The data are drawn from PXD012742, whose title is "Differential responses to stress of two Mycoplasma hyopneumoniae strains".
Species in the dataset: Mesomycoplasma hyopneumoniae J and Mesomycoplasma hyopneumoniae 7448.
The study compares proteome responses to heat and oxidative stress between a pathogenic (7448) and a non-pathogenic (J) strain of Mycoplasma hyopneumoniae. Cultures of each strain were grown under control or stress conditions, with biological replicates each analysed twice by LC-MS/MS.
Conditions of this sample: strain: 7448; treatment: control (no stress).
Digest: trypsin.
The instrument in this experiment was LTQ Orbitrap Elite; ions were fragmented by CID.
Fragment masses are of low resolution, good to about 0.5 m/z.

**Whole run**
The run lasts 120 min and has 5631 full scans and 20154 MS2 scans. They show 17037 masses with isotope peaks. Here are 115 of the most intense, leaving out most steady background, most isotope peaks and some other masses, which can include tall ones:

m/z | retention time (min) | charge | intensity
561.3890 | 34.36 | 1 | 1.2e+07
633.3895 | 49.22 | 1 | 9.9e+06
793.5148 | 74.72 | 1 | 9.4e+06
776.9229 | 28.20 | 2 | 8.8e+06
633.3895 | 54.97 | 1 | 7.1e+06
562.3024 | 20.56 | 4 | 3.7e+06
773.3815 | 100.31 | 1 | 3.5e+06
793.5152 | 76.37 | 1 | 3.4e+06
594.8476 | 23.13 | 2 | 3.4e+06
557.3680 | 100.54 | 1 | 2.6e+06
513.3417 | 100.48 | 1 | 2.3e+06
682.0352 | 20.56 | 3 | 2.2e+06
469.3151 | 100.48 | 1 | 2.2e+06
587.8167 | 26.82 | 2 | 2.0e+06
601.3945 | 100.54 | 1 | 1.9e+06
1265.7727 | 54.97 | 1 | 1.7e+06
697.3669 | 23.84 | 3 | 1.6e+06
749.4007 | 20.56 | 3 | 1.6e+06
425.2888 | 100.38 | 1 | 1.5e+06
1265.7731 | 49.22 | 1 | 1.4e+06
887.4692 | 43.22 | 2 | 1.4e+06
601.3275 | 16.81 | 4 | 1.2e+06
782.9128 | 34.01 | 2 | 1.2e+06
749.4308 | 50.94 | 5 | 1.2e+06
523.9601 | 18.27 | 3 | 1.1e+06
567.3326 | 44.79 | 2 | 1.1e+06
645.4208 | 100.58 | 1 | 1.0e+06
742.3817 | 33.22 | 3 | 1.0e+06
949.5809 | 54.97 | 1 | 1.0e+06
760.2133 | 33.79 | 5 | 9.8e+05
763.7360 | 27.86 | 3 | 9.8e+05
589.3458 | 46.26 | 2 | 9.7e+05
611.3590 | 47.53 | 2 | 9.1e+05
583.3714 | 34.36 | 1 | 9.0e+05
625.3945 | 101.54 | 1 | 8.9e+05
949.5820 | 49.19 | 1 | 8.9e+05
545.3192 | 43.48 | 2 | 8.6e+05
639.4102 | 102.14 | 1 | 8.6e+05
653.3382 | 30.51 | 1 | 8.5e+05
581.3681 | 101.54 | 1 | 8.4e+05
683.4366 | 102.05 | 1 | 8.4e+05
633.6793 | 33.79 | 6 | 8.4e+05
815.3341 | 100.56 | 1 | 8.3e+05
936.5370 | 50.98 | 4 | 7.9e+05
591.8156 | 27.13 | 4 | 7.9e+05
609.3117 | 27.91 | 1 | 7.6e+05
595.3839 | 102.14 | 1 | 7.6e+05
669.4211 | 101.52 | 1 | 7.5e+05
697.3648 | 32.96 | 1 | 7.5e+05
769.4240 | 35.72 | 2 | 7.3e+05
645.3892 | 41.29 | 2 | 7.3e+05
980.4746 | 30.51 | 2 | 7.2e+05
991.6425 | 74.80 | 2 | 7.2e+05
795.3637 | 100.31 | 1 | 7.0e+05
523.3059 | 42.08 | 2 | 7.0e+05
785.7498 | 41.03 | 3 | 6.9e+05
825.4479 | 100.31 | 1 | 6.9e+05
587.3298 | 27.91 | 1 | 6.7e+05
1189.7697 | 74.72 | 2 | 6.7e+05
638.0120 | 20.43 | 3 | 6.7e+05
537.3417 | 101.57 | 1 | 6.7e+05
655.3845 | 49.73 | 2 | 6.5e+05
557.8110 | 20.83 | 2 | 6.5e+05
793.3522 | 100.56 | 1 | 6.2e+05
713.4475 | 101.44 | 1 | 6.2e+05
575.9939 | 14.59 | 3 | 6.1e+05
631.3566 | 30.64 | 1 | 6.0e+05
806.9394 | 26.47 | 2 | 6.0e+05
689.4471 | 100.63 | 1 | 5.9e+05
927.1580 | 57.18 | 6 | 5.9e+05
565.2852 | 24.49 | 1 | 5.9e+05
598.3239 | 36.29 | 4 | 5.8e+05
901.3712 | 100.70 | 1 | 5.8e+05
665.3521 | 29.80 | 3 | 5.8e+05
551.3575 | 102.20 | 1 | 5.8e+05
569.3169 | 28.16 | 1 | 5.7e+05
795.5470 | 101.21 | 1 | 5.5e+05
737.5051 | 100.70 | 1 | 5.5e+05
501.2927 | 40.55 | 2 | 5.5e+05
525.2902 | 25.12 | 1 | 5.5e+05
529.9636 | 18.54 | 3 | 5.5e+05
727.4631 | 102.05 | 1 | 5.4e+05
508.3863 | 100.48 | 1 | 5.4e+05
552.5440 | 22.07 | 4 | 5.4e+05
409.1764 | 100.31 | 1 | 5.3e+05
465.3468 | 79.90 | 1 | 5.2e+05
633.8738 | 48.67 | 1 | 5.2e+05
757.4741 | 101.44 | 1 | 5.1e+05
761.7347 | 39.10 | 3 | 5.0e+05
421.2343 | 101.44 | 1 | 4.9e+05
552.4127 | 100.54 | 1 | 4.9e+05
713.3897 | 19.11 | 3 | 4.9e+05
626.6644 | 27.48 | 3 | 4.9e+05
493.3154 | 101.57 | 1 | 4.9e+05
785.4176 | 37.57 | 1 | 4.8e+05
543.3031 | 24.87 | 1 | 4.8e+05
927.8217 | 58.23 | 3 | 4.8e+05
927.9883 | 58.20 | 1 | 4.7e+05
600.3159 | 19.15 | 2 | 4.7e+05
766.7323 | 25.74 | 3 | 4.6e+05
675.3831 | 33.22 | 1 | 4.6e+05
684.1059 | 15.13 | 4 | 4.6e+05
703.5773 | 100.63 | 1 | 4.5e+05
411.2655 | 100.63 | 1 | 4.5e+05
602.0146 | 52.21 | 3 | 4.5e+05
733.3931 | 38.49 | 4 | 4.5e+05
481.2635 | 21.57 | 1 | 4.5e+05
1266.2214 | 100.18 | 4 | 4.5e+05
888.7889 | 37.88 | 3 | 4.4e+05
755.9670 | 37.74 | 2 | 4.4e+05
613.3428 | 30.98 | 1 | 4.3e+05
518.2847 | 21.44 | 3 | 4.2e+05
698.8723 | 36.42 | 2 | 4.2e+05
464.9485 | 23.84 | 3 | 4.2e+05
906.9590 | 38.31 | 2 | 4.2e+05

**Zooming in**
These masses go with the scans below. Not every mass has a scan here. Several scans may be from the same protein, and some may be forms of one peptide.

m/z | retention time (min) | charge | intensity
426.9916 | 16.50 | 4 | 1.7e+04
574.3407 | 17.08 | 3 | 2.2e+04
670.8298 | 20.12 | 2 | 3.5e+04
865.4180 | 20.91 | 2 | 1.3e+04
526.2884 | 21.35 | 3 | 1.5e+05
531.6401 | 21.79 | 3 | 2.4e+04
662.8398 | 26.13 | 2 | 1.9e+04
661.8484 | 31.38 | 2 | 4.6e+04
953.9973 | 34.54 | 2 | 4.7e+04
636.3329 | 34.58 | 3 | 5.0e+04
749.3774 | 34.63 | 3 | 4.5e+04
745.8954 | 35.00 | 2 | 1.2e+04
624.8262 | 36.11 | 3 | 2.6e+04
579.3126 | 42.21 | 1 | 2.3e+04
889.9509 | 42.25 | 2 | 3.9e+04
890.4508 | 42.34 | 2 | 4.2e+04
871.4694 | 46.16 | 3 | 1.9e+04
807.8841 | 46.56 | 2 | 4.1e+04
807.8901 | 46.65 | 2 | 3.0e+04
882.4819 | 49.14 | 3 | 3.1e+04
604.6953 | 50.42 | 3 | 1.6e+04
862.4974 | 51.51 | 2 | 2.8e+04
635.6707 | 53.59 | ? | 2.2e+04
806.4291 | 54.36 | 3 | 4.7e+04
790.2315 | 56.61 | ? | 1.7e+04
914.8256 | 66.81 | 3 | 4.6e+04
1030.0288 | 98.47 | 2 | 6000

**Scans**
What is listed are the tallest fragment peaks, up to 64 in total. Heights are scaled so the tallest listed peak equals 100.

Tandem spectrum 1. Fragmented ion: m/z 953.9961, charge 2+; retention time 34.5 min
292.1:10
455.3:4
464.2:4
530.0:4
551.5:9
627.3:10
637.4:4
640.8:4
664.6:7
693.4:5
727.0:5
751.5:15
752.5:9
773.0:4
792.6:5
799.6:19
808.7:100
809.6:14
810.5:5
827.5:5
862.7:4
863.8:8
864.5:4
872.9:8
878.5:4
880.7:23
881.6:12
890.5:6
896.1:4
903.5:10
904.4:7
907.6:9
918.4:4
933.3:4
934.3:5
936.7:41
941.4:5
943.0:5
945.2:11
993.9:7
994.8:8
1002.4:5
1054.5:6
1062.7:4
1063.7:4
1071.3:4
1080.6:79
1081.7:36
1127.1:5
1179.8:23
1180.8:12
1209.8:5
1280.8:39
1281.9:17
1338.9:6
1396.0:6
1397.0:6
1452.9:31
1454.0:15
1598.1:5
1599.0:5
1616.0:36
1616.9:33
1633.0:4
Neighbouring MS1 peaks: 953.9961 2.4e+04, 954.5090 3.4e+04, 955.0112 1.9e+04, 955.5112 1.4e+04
Candidate sequences: {"YQYGDTVSLESLYLKK": "99%"}
Source protein: Large ribosomal subunit protein uL15 (rplO, Q4A8I9)
Fragment assignments: [(808.7, "y14++"), (1080.6, "y9"), (1280.8, "y11"), (1616.0, "y14"), (1081.7, "y9 iso1"), (1616.9, "y14 iso1"), (1452.9, "y13"), (1179.8, "y10"), (880.7, "y7"), (799.6, "a7 or y14-H2O++"), (1281.9, "y11 iso1"), (751.5, "y6"), (1454.0, "y13 iso1"), (881.6, "y7 iso1"), (1180.8, "y10 iso1"), (945.2, "parent-H2O++"), (627.3, "b5"), (292.1, "b2"), (551.5, "y4"), (752.5, "y6 iso1"), (993.9, "y8"), (664.6, "y5"), (1396.0, "y12"), (1397.0, "y12 iso1"), (827.5, "b7"), (727.0, "y13++"), (1062.7, "y9-H2O"), (1633.0, "b14"), (455.3, "b3"), (862.7, "y7-H2O")]

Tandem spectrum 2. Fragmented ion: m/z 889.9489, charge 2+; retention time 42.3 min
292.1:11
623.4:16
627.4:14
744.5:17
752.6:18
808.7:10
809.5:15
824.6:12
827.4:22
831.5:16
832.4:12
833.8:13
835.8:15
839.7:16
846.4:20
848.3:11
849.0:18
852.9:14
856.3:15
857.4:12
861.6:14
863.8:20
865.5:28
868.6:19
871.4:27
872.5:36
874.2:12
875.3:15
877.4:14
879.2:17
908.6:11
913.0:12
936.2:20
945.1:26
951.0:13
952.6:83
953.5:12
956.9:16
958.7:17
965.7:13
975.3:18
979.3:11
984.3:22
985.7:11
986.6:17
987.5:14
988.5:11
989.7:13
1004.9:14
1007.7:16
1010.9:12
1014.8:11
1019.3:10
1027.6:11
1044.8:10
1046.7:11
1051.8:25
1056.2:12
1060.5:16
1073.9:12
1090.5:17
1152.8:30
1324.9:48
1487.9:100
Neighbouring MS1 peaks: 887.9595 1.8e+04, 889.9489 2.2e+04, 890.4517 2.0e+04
Compared with scan 1, the neutral mass is about 128.09 Da lighter. Recurring here: scan 1's b2, b5 and b7. Shifted by that mass: scan 1's y6 to 623.4 (y5 here), y7 to 752.6 (y6 here), y8 to 865.5 (y7 here), y9 to 952.6 (y8 here), y10 to 1051.8 (y9 here).
Candidate sequences: {"YQYGDTVSLESLYLK": "99%"}
Source protein: Large ribosomal subunit protein uL15 (rplO, Q4A8I9)
Fragment assignments: [(1487.9, "y13"), (952.6, "y8"), (1324.9, "y12"), (1152.8, "y10"), (865.5, "y7"), (1051.8, "y9"), (827.4, "b7"), (752.6, "y6"), (744.5, "y13++"), (623.4, "y5"), (809.5, "b7-H2O"), (627.4, "b5"), (953.5, "y8 iso1"), (292.1, "b2"), (1027.6, "b9"), (808.7, "y14++")]

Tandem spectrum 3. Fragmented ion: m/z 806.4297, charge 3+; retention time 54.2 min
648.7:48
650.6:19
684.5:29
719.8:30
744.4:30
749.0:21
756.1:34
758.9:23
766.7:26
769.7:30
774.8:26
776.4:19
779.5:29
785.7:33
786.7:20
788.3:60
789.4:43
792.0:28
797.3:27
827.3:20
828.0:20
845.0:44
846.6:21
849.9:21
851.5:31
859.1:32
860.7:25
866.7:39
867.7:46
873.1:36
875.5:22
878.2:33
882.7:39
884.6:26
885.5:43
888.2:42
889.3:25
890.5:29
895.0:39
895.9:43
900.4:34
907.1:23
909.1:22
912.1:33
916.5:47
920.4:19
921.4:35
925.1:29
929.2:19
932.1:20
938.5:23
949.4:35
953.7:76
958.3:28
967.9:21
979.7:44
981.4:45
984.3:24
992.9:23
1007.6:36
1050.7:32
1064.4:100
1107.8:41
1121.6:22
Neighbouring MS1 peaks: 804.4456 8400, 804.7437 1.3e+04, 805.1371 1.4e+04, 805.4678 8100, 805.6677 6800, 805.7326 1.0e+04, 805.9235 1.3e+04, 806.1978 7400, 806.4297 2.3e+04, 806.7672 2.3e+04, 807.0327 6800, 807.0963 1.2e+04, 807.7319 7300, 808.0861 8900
Candidate sequences: {"INVNTELQQANAAAISEFVLSGK": "90%"}
Source protein: Fructose-bisphosphate aldolase (fba, Q4A8Z8)
Fragment assignments: [(1064.4, "b20++"), (979.7, "y9"), (1107.8, "b21++"), (866.7, "y8"), (1007.6, "b19++"), (1050.7, "y10"), (779.5, "y7"), (684.5, "b13++"), (958.3, "b18++"), (884.6, "b17++ or a8"), (1121.6, "y11"), (650.6, "y6")]

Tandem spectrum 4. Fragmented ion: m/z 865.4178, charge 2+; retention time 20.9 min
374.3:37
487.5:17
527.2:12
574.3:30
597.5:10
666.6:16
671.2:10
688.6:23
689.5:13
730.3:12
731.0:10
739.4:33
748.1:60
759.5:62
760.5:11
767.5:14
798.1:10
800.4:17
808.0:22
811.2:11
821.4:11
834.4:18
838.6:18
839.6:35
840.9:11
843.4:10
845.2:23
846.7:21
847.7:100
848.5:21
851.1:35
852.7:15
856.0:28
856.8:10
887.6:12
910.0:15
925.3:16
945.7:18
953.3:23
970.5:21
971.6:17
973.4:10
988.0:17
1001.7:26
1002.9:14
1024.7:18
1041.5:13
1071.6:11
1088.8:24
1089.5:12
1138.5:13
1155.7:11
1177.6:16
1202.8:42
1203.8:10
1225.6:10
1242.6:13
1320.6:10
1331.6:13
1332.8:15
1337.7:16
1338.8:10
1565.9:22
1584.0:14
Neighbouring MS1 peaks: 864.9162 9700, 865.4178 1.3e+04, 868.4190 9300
Candidate sequences: {"SFYENSNQANSINLK at M+1": "90%"}
Source protein: ABC transporter ATP-binding protein (MHP7448_0314, Q4A852)
Fragment assignments: [(759.5, "y7"), (748.1, "y13++"), (1202.8, "y11"), (374.3, "y3"), (574.3, "y5"), (856.0, "parent-H2O++"), (1001.7, "y9"), (1088.8, "y10"), (688.6, "y6"), (1565.9, "b14-NH3"), (970.5, "b8"), (487.5, "y4"), (666.6, "y12++"), (1337.7, "b12-H2O"), (1138.5, "b10-NH3"), (689.5, "y6 iso1"), (1041.5, "b9"), (1242.6, "b11"), (1331.6, "y12"), (527.2, "b4"), (887.6, "y8"), (760.5, "y7 iso1"), (1155.7, "b10"), (1071.6, "y10-NH3"), (1338.8, "b12-H2O iso1"), (1203.8, "y11 iso1"), (1225.6, "b11-NH3")]

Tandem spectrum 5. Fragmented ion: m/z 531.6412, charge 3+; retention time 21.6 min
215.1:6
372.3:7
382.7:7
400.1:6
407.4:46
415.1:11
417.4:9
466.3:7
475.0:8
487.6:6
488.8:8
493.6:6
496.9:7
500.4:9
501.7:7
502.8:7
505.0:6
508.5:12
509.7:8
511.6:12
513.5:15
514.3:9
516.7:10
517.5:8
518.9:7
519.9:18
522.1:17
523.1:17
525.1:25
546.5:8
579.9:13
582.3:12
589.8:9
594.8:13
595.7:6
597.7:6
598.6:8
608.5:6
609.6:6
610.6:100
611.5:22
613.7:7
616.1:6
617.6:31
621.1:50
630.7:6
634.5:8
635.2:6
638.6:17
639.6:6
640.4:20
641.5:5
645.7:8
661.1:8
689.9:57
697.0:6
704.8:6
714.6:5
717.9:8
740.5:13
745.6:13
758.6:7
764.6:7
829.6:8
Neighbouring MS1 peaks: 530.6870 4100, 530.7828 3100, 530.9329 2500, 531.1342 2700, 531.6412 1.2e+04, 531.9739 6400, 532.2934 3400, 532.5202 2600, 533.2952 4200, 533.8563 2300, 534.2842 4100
Candidate sequences: no reliable match

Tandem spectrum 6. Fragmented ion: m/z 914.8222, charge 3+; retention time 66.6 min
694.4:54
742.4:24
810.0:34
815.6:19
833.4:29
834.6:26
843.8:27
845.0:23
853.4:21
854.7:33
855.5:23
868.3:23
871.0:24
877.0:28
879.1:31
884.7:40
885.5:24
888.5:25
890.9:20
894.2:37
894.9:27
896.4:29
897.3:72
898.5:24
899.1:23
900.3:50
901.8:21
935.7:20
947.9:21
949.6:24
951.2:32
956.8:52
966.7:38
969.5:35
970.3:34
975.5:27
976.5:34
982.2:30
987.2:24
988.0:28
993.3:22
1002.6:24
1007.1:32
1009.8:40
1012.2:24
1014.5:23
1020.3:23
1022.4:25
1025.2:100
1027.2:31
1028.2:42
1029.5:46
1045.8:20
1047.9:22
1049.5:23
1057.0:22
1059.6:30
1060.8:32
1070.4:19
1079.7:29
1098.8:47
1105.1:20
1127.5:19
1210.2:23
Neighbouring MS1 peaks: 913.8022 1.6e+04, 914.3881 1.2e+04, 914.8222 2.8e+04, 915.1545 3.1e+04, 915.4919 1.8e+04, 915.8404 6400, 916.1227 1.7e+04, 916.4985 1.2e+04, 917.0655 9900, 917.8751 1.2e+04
Candidate sequences: {"LLAPGTDAIQLLIEEKITEFGSANQA": "40%"}
Source protein: Fructose-bisphosphate aldolase (fba, Q4A8Z8), if the peptide is right
Fragment assignments: [(1025.2, "b19++"), (694.4, "y7"), (1098.8, "b20++"), (1002.6, "y18++")]

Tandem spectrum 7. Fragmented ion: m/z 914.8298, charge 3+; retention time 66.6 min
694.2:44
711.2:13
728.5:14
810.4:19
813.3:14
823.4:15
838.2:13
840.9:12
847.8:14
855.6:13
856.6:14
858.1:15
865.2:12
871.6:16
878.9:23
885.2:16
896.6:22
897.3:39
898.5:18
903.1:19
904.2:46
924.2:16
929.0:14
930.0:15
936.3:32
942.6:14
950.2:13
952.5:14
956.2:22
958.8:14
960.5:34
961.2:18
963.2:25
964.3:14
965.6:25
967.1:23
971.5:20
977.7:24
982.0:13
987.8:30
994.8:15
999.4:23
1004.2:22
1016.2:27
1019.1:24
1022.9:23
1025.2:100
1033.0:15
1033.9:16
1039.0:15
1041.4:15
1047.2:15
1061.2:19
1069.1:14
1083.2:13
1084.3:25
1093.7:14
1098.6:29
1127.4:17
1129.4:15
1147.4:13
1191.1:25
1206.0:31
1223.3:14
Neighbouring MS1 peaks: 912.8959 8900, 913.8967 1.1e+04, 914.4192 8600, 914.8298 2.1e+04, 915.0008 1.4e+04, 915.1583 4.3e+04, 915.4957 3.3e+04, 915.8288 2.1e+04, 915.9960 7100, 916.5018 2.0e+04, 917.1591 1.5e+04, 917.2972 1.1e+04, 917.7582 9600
Candidate sequences: {"LLAPGTDAIQLLIEEKITEFGSANQA": "75%"}
Source protein: Fructose-bisphosphate aldolase (fba, Q4A8Z8), if the peptide is right
Fragment assignments: [(1025.2, "b19++"), (694.2, "y7"), (960.5, "b18++"), (1206.0, "b23++"), (1098.6, "b20++"), (1127.4, "b21++"), (823.4, "y8"), (1093.7, "b11"), (1223.3, "y23++")]

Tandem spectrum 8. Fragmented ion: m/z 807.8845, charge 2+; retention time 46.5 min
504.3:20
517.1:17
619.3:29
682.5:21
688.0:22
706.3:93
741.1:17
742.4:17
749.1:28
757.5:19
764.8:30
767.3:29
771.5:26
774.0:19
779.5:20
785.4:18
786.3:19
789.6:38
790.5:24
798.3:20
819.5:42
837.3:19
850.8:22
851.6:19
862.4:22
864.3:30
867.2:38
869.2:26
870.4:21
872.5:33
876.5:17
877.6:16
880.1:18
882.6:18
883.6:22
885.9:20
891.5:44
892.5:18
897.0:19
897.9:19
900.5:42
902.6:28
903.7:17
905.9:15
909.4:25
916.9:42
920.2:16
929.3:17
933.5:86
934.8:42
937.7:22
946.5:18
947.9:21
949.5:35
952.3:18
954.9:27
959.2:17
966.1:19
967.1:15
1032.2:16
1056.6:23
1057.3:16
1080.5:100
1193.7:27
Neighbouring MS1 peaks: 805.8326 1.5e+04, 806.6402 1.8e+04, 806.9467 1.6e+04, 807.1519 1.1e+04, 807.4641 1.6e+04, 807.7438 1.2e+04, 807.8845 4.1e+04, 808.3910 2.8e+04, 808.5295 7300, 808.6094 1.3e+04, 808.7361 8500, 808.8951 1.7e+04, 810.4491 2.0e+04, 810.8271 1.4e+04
Candidate sequences: {"EYEIFNLSDLESR": "65%", "EYEIFNISDLESR": "35%"}
Mass alone cannot separate the I and L versions.
Source protein: Large ribosomal subunit protein uL15 (rplO, Q4A8I9)
Fragment assignments (first sequence): [(1080.5, "y9"), (706.3, "y6"), (933.5, "y8"), (819.5, "y7"), (619.3, "y5"), (1193.7, "y10"), (909.4, "b7"), (504.3, "y4")]

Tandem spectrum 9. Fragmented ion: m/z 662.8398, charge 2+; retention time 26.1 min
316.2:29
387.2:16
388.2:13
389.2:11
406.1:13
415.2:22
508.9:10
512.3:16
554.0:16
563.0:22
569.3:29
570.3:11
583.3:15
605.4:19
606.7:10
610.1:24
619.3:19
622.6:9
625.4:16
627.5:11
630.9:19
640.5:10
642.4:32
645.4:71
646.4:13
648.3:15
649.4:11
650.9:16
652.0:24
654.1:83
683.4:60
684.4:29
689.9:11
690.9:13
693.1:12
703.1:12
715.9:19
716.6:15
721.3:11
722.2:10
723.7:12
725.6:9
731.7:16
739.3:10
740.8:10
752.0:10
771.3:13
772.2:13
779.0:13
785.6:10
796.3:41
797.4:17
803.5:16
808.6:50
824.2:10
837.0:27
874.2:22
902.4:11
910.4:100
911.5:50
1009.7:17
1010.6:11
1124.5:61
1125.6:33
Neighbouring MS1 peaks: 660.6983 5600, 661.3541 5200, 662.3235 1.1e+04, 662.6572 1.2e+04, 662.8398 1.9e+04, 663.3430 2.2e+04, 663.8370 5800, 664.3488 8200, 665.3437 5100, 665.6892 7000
Candidate sequences: {"SIDVNLNYQMK": "99%"}
Source protein: XAA-PRO aminopeptidase (pepP, Q4A768)
Fragment assignments: [(910.4, "y7"), (654.1, "parent-H2O++"), (1124.5, "y9"), (683.4, "y5"), (911.5, "y7 iso1"), (796.3, "y6"), (1125.6, "y9 iso1"), (642.4, "b6"), (684.4, "y5 iso1"), (569.3, "y4"), (316.2, "b3"), (415.2, "b4"), (563.0, "y9++"), (1009.7, "y8"), (797.4, "y6 iso1"), (387.2, "a4"), (512.3, "b5-NH3"), (625.4, "b6-NH3"), (406.1, "y3"), (570.3, "y4 iso1"), (1010.6, "y8 iso1"), (902.4, "b8-NH3")]

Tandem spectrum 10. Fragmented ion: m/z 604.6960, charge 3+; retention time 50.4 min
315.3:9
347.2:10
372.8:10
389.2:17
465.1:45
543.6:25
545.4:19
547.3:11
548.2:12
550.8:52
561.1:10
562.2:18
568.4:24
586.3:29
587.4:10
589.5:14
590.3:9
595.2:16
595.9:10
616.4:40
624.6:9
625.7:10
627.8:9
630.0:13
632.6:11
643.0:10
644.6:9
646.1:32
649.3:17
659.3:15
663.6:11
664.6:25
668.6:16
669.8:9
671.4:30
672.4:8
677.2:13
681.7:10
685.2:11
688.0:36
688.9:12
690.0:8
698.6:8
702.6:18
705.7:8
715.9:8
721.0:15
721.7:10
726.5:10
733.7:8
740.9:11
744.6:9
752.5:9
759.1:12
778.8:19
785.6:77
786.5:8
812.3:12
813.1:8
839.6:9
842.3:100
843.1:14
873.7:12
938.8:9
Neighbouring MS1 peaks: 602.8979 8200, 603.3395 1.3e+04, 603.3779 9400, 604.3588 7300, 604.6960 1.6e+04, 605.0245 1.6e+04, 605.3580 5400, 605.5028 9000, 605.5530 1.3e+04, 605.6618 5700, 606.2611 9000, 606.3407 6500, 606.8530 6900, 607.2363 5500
Candidate sequences: {"KLEILEIVEKAAEIGR at M+1": "99%"}
Source protein: XAA-PRO aminopeptidase (pepP, Q4A768)
Fragment assignments: [(842.3, "y15++"), (785.6, "y14++"), (616.4, "y6"), (543.6, "y10++"), (664.6, "y12++"), (545.4, "y5"), (721.0, "y13++"), (726.5, "b6 or y7-H2O"), (839.6, "b7"), (744.6, "y7"), (698.6, "a6")]

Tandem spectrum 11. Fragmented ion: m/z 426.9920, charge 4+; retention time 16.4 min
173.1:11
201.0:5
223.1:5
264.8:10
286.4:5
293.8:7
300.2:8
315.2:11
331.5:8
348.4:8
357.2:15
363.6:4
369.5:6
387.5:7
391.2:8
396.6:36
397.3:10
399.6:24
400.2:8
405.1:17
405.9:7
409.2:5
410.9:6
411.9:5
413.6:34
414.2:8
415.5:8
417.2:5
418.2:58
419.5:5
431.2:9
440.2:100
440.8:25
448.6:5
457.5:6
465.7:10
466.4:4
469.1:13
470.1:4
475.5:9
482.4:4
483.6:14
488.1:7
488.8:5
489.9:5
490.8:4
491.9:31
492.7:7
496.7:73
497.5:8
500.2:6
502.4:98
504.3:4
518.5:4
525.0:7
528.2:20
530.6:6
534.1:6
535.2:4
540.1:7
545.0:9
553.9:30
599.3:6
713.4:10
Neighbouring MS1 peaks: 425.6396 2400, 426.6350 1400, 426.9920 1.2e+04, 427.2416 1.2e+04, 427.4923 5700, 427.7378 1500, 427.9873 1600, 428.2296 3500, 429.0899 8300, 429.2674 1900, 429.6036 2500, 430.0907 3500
Candidate sequences: {"SIRLENLSYTPGARK": "99%"}
Source protein: Large ribosomal subunit protein uL15 (rplO, Q4A8I9)
Fragment assignments: [(440.2, "y8++"), (502.4, "y13+++"), (496.7, "y9++"), (396.6, "y7++"), (413.6, "b7++"), (553.9, "y10++"), (528.2, "y5"), (173.1, "a2"), (315.2, "y6++"), (713.4, "b6"), (264.8, "y5++ or y7+++"), (545.0, "y10-H2O++"), (431.2, "y4"), (599.3, "b5"), (201.0, "b2")]

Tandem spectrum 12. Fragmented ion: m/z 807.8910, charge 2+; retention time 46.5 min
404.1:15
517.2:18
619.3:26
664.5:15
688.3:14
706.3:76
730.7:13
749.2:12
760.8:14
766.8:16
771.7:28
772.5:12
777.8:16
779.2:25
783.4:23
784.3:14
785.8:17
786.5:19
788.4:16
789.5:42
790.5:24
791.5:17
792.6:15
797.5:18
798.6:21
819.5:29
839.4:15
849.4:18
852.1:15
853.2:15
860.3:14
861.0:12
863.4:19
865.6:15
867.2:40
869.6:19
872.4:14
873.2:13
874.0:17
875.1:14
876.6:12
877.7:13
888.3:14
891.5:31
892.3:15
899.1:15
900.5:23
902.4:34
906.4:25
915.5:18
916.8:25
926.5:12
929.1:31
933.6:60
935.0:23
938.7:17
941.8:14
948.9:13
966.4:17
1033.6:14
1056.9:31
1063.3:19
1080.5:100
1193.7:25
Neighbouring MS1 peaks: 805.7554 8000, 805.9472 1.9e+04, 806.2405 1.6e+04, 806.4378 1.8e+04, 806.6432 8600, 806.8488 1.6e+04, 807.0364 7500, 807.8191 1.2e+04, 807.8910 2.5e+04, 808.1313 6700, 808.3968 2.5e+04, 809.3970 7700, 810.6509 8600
Candidate sequences: {"EYEIFNLSDLESR": "65%", "EYEIFNISDLESR": "35%"}
Mass alone cannot separate the I and L versions.
Source protein: Large ribosomal subunit protein uL15 (rplO, Q4A8I9)
Fragment assignments (first sequence): [(1080.5, "y9"), (706.3, "y6"), (933.6, "y8"), (891.5, "b7-H2O"), (819.5, "y7"), (619.3, "y5"), (1193.7, "y10"), (915.5, "y8-H2O"), (517.2, "b4-H2O"), (892.3, "b7-H2O iso1"), (404.1, "b3-H2O")]

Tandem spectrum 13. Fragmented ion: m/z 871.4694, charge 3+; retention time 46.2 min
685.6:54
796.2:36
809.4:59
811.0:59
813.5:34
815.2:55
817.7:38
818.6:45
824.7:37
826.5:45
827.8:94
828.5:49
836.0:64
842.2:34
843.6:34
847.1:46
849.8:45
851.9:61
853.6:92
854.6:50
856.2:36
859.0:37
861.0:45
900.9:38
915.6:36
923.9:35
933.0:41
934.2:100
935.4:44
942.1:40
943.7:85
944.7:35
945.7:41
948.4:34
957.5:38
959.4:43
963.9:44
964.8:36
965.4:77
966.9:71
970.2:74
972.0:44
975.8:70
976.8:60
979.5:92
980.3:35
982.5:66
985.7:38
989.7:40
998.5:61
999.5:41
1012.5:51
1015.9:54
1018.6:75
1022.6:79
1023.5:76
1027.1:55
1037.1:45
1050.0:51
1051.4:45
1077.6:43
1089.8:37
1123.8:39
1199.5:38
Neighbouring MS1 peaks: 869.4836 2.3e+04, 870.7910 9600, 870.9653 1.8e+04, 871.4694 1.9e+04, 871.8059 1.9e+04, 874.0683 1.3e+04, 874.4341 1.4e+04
Candidate sequences: unknown

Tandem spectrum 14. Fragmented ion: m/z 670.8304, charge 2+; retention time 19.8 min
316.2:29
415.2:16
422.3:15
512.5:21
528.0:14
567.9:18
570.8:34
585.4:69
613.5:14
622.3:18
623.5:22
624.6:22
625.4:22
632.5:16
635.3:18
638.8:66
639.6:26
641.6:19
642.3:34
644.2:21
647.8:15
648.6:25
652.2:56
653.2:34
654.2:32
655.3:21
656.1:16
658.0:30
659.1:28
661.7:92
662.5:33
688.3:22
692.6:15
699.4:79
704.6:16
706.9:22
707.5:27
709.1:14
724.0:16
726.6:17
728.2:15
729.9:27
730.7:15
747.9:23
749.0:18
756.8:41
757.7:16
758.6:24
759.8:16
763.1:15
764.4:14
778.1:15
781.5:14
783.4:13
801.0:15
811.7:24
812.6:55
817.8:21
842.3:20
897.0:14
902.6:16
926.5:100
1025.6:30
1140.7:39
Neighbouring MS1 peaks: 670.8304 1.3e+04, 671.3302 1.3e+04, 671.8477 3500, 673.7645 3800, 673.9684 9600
Relative to scan 9, the neutral mass is about 15.98 Da heavier. Recurring here: that scan's b3, b4 and b6. Moved by the same mass: that scan's y3 to 422.3, y4 to 585.4, y5 to 699.4, y6 to 812.6, y7 to 926.5.
Candidate sequences: {"SIDVNLNYQM[+15.9949]K": "99%"}
Source protein: XAA-PRO aminopeptidase (pepP, Q4A768)
Fragment assignments: [(926.5, "y7"), (661.7, "parent-H2O++"), (699.4, "y5"), (585.4, "y4"), (812.6, "y6"), (1140.7, "y9"), (642.3, "b6"), (570.8, "y9++"), (1025.6, "y8"), (316.2, "b3"), (625.4, "b6-NH3"), (415.2, "b4"), (902.6, "b8-NH3"), (422.3, "y3")]

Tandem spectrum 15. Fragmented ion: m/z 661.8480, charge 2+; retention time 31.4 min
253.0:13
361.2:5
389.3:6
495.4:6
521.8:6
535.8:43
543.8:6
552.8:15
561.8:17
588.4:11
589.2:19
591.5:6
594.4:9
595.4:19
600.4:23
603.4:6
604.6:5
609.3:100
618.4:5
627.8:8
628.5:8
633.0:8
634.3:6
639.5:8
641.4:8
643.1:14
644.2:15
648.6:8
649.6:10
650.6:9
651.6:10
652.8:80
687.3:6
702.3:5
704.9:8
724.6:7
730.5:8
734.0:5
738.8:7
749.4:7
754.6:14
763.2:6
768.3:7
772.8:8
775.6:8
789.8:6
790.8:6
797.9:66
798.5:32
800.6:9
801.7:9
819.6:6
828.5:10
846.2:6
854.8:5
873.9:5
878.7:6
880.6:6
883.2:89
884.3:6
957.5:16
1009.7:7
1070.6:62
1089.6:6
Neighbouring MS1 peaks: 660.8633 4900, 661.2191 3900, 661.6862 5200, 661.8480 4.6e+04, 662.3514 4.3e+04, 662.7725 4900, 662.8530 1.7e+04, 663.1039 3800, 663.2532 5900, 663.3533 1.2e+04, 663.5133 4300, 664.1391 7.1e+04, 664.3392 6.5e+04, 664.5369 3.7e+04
Candidate sequences: {"SLLEKQEELFS": "99%"}
Source protein: Hydrolase of the HAD family (MHP7448_0208, Q4A8F7)
Fragment assignments: [(609.3, "b10++ or y10-H2O++"), (652.8, "parent-H2O++"), (1070.6, "b9"), (535.8, "b9++"), (561.8, "y9++"), (957.5, "b8"), (253.0, "y2"), (828.5, "b7"), (1009.7, "y8"), (880.6, "y7"), (495.4, "y4"), (618.4, "y10++")]

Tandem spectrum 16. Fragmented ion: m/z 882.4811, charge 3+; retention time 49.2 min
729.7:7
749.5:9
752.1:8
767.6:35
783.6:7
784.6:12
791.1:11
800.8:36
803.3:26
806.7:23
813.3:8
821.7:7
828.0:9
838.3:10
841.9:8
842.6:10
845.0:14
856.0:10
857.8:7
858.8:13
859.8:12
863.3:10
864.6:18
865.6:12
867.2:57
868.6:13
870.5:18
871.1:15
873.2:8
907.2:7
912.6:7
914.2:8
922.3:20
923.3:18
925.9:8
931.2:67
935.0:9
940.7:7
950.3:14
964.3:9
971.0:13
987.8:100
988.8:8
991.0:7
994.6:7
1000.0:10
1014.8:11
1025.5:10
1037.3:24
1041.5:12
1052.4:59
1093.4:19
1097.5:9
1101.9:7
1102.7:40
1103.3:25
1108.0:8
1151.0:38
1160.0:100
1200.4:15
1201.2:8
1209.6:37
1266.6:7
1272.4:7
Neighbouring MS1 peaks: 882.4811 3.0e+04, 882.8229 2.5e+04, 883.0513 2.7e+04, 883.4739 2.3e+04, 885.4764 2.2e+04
Candidate sequences: {"INVNTELQQ[+0.9840]ANAAAISEFVLSGKVK": "25%", "INVNTELQQAN[+0.9840]AAAISEFVLSGKVK": "25%", "INVN[+0.9840]TELQQANAAAISEFVLSGKVK": "15%", "INVNTELQ[+0.9840]QANAAAISEFVLSGKVK": "15%"}
Localization is not certain.
Source protein: Fructose-bisphosphate aldolase (fba, Q4A8Z8)
Fragment assignments (first sequence): [(1160.0, "y22++"), (987.8, "y19++"), (931.2, "y18++"), (1052.4, "y20++"), (867.2, "y17++"), (1209.6, "y23++"), (767.6, "y15++"), (803.3, "y16++"), (1103.3, "y21++"), (784.6, "b7"), (1041.5, "b9"), (1108.0, "b21++"), (1266.6, "y24++"), (912.6, "b8")]

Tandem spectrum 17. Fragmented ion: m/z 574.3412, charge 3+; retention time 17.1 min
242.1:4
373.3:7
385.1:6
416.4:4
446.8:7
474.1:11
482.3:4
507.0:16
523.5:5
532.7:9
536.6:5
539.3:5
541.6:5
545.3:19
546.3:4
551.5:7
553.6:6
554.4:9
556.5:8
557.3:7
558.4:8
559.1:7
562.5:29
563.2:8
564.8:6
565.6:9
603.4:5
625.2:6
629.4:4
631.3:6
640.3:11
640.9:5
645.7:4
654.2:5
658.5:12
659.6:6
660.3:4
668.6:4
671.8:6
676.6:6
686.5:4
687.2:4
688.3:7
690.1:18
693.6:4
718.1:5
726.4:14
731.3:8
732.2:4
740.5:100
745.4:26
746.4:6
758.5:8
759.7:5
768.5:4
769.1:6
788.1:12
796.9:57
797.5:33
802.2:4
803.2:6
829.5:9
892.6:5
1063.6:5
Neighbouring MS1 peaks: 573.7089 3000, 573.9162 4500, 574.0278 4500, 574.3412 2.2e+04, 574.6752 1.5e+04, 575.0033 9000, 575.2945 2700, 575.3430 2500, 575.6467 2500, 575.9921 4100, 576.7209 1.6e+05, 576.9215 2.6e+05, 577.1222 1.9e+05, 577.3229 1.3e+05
Candidate sequences: {"KLTVTTNAFSIAAQKK": "99%"}
Source protein: Large ribosomal subunit protein uL15 (rplO, Q4A8I9)
Fragment assignments: [(740.5, "y14++"), (796.9, "y15++"), (745.4, "y7"), (545.3, "y5"), (690.1, "y13++"), (658.5, "y6"), (788.1, "b15++ or y15-H2O++"), (474.1, "y4"), (640.3, "y12++ or y6-H2O"), (532.7, "b10++"), (829.5, "b8"), (731.3, "y14-H2O++"), (758.5, "b7"), (446.8, "y8++"), (746.4, "y7 iso1"), (659.6, "y6 iso1"), (1063.6, "b10"), (539.3, "y10++"), (759.7, "b7 iso1"), (892.6, "y8"), (242.1, "b2"), (482.3, "y9++"), (546.3, "y5 iso1")]

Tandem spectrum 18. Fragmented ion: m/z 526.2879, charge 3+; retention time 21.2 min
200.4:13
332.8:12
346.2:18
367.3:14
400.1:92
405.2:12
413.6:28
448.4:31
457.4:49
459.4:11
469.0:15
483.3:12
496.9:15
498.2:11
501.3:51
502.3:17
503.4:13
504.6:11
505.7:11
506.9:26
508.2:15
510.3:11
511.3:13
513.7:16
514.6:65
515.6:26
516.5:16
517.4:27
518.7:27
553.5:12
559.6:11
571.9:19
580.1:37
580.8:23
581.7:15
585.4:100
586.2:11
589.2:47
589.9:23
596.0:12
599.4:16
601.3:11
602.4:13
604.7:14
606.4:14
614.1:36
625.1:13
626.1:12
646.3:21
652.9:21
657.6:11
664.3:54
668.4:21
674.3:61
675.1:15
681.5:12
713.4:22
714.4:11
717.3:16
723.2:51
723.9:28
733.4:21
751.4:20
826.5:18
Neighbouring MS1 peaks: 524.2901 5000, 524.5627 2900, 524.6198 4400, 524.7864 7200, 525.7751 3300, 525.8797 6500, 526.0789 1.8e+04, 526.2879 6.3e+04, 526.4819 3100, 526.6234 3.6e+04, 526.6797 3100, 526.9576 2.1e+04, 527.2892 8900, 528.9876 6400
Compared with scan 11, the neutral mass is about 128.10 Da lighter. The peaks in common include scan 11's b5 and b6. Shifted by that mass: scan 11's y5 to 400.1 (y4 here).
Candidate sequences: {"SIRLENLSYTPGAR": "90%"}
Source protein: Large ribosomal subunit protein uL15 (rplO, Q4A8I9)
Fragment assignments: [(400.1, "y4"), (664.3, "y6"), (501.3, "y5"), (457.4, "b8++"), (589.2, "b10++"), (448.4, "b8-H2O++"), (713.4, "b6"), (646.3, "y6-H2O"), (751.4, "y7"), (826.5, "b7"), (502.3, "y5 iso1"), (599.4, "b5"), (714.4, "b6 iso1")]

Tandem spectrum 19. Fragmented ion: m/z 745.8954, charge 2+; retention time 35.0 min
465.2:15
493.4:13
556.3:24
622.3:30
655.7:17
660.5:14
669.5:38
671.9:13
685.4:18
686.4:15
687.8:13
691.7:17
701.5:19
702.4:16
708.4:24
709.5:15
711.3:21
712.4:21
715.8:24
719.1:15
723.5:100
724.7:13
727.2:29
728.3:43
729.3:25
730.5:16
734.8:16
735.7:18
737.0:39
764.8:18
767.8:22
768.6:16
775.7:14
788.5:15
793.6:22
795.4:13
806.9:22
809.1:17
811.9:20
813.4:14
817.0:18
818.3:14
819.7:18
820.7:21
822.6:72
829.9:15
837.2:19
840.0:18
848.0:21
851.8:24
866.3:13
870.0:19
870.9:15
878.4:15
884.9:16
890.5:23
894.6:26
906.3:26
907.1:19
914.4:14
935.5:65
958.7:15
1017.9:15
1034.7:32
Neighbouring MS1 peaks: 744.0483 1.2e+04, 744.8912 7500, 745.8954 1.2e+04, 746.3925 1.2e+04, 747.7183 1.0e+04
Candidate sequences: {"IEDVVLVTENGFR": "99%"}
Source protein: XAA-PRO aminopeptidase (pepP, Q4A768)
Fragment assignments: [(723.5, "y6"), (822.6, "y7"), (935.5, "y8"), (737.0, "parent-H2O++"), (669.5, "b6"), (1034.7, "y9"), (622.3, "y5"), (556.3, "b5"), (493.4, "y4")]

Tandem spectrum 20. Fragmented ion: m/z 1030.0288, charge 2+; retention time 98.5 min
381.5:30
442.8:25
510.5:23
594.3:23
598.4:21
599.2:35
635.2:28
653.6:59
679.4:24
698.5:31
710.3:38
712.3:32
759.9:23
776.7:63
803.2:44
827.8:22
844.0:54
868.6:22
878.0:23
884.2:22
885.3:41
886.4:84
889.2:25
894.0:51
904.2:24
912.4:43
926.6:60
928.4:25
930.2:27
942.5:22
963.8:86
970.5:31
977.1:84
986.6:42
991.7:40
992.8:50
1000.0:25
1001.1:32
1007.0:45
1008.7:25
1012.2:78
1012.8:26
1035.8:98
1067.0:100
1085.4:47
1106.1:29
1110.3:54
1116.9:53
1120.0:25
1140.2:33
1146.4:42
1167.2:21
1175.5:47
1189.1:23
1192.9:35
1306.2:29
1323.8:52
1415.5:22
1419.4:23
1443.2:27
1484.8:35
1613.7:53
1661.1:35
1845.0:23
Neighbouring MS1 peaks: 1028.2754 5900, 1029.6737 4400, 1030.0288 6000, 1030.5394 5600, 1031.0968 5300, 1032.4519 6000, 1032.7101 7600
Candidate sequences: no peptide assigned

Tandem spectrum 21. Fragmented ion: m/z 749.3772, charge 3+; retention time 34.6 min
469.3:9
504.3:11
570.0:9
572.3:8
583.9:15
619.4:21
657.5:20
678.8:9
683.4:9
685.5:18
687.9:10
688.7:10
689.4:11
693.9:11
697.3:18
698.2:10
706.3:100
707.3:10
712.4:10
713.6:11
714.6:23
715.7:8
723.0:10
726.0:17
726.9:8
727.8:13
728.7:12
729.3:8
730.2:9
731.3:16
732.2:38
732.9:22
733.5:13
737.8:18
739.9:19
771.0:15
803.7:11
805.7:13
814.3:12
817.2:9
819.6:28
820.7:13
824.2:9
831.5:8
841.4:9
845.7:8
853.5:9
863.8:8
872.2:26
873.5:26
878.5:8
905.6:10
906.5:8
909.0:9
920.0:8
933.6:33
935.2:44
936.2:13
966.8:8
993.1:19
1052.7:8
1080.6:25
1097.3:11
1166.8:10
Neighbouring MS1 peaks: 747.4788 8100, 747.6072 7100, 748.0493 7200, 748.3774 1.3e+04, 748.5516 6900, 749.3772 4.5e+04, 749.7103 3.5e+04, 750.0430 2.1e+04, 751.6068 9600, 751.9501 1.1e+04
Candidate sequences: {"NFNKKEYEIFNLSDLESR": "65%", "NFNKKEYEIFNISDLESR": "35%"}
Mass alone cannot separate the I and L versions.
Source protein: Large ribosomal subunit protein uL15 (rplO, Q4A8I9)
Fragment assignments (first sequence): [(706.3, "y6"), (933.6, "y8"), (819.6, "y7"), (872.2, "y14++ or b14++"), (1080.6, "y9"), (714.6, "b11++"), (619.4, "y5"), (657.5, "b10++"), (993.1, "b16++ or y16++"), (583.9, "b9++"), (771.0, "b12++"), (733.5, "a6"), (820.7, "y7 iso1"), (504.3, "y4 or b4"), (689.4, "y6-NH3"), (707.3, "y6 iso1")]

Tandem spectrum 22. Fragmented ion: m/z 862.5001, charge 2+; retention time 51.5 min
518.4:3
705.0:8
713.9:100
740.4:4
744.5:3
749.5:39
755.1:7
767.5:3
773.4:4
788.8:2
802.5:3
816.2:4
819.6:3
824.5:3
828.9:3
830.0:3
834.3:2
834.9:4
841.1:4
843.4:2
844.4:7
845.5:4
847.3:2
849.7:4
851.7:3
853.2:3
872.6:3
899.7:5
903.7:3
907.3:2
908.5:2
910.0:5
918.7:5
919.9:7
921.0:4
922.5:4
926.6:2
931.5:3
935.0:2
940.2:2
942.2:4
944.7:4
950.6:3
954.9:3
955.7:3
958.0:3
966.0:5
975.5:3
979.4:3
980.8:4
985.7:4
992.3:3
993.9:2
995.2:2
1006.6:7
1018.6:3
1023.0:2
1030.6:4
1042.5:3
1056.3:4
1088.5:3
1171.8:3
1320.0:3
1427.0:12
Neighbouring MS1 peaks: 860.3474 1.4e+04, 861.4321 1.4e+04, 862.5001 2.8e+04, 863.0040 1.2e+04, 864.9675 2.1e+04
Candidate sequences: {"LLAPGTDAIQLLIEEK": "99%"}
Source protein: Fructose-bisphosphate aldolase (fba, Q4A8Z8)
Fragment assignments: [(713.9, "y13++"), (749.5, "y14++"), (1427.0, "y13"), (705.0, "y13-H2O++"), (985.7, "y8"), (1320.0, "b13"), (1171.8, "y10"), (518.4, "y4"), (872.6, "y7"), (744.5, "y6")]

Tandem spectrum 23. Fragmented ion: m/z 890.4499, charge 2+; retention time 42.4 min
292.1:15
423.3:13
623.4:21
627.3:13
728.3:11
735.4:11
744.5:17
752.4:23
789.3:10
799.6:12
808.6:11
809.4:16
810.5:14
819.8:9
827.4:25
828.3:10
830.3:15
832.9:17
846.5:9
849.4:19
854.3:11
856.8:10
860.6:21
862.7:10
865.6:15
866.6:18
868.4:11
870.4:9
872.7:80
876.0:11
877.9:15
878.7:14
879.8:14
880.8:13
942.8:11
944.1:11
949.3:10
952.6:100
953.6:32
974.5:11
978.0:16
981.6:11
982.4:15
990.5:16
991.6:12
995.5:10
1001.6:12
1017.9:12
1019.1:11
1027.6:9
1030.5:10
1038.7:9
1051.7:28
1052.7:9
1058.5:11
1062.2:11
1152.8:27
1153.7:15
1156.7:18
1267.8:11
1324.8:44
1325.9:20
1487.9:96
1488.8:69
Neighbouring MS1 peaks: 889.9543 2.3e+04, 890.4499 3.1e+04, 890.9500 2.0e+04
Candidate sequences: {"YQYGDTVSLESLYLK at M+1": "99%"}
Source protein: Large ribosomal subunit protein uL15 (rplO, Q4A8I9)
Fragment assignments: [(952.6, "y8"), (1487.9, "y13"), (1488.8, "y13 iso1"), (1324.8, "y12"), (953.6, "y8 iso1"), (1051.7, "y9"), (1152.8, "y10"), (827.4, "b7"), (752.4, "y6"), (623.4, "y5"), (1325.9, "y12 iso1"), (744.5, "y13++"), (809.4, "b7-H2O"), (292.1, "b2"), (865.6, "y7"), (1153.7, "y10 iso1"), (627.3, "b5"), (423.3, "y3"), (808.6, "y14++"), (735.4, "y6-NH3 or y13-H2O++"), (1267.8, "y11"), (728.3, "b6"), (828.3, "b7 iso1"), (1027.6, "b9"), (1052.7, "y9 iso1")]

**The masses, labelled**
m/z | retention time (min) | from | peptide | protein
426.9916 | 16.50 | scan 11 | SIRLENLSYTPGARK | rplO
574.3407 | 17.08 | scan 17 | KLTVTTNAFSIAAQKK | rplO
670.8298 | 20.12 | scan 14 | SIDVNLNYQM[+15.9949]K | pepP
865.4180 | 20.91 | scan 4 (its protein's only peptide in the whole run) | SFYENSNQANSINLK at M+1 | ABC transporter ATP-binding protein (Q4A852) (rests on one peptide)
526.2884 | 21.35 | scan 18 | SIRLENLSYTPGAR | rplO
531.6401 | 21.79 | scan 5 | unknown | -
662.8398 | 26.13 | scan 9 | SIDVNLNYQMK | pepP
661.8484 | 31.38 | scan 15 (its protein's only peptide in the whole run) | SLLEKQEELFS | Hydrolase of the HAD family (Q4A8F7) (rests on one peptide)
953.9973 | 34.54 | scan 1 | YQYGDTVSLESLYLKK | rplO
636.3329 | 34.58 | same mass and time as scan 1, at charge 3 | YQYGDTVSLESLYLKK | rplO
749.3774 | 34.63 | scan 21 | NFNKKEYEIFNLSDLESR (I or L uncertain) | rplO
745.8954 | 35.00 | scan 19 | IEDVVLVTENGFR | pepP
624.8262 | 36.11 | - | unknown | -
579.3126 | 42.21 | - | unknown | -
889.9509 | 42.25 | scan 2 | YQYGDTVSLESLYLK | rplO
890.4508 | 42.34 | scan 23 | YQYGDTVSLESLYLK at M+1 | rplO
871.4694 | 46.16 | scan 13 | unknown | -
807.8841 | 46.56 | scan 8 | EYEIFNLSDLESR (I or L uncertain) | rplO
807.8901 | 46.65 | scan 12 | EYEIFNLSDLESR (I or L uncertain) | rplO
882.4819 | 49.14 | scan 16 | INVNTELQQ[+0.9840]ANAAAISEFVLSGKVK (site uncertain) | fba
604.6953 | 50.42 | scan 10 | KLEILEIVEKAAEIGR at M+1 | pepP
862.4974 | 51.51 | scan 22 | LLAPGTDAIQLLIEEK | fba
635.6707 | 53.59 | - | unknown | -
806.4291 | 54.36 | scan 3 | INVNTELQQANAAAISEFVLSGK | fba
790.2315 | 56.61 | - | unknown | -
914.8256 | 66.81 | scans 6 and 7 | LLAPGTDAIQLLIEEKITEFGSANQA (uncertain) | fba, if the peptide is right
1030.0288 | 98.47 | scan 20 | unknown | -

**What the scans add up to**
- Scans 1, 2, 8, 11, 12, 17, 18, 21 and 23: 7 peptides of Large ribosomal subunit protein uL15 (rplO, Q4A8I9). These scans cover residues 2-16, 68-101 and 121-136 of its 147 residues.
- Scans 3, 16 and 22: 3 peptides of Fructose-bisphosphate aldolase (fba, Q4A8Z8). These scans cover residues 228-252 and 262-277 of its 287 residues. Scans 6 and 7 may belong here too.
- Scans 9, 10, 14 and 19: 3 peptides of XAA-PRO aminopeptidase (pepP, Q4A768). These scans cover residues 157-167, 232-247 and 324-336 of its 345 residues.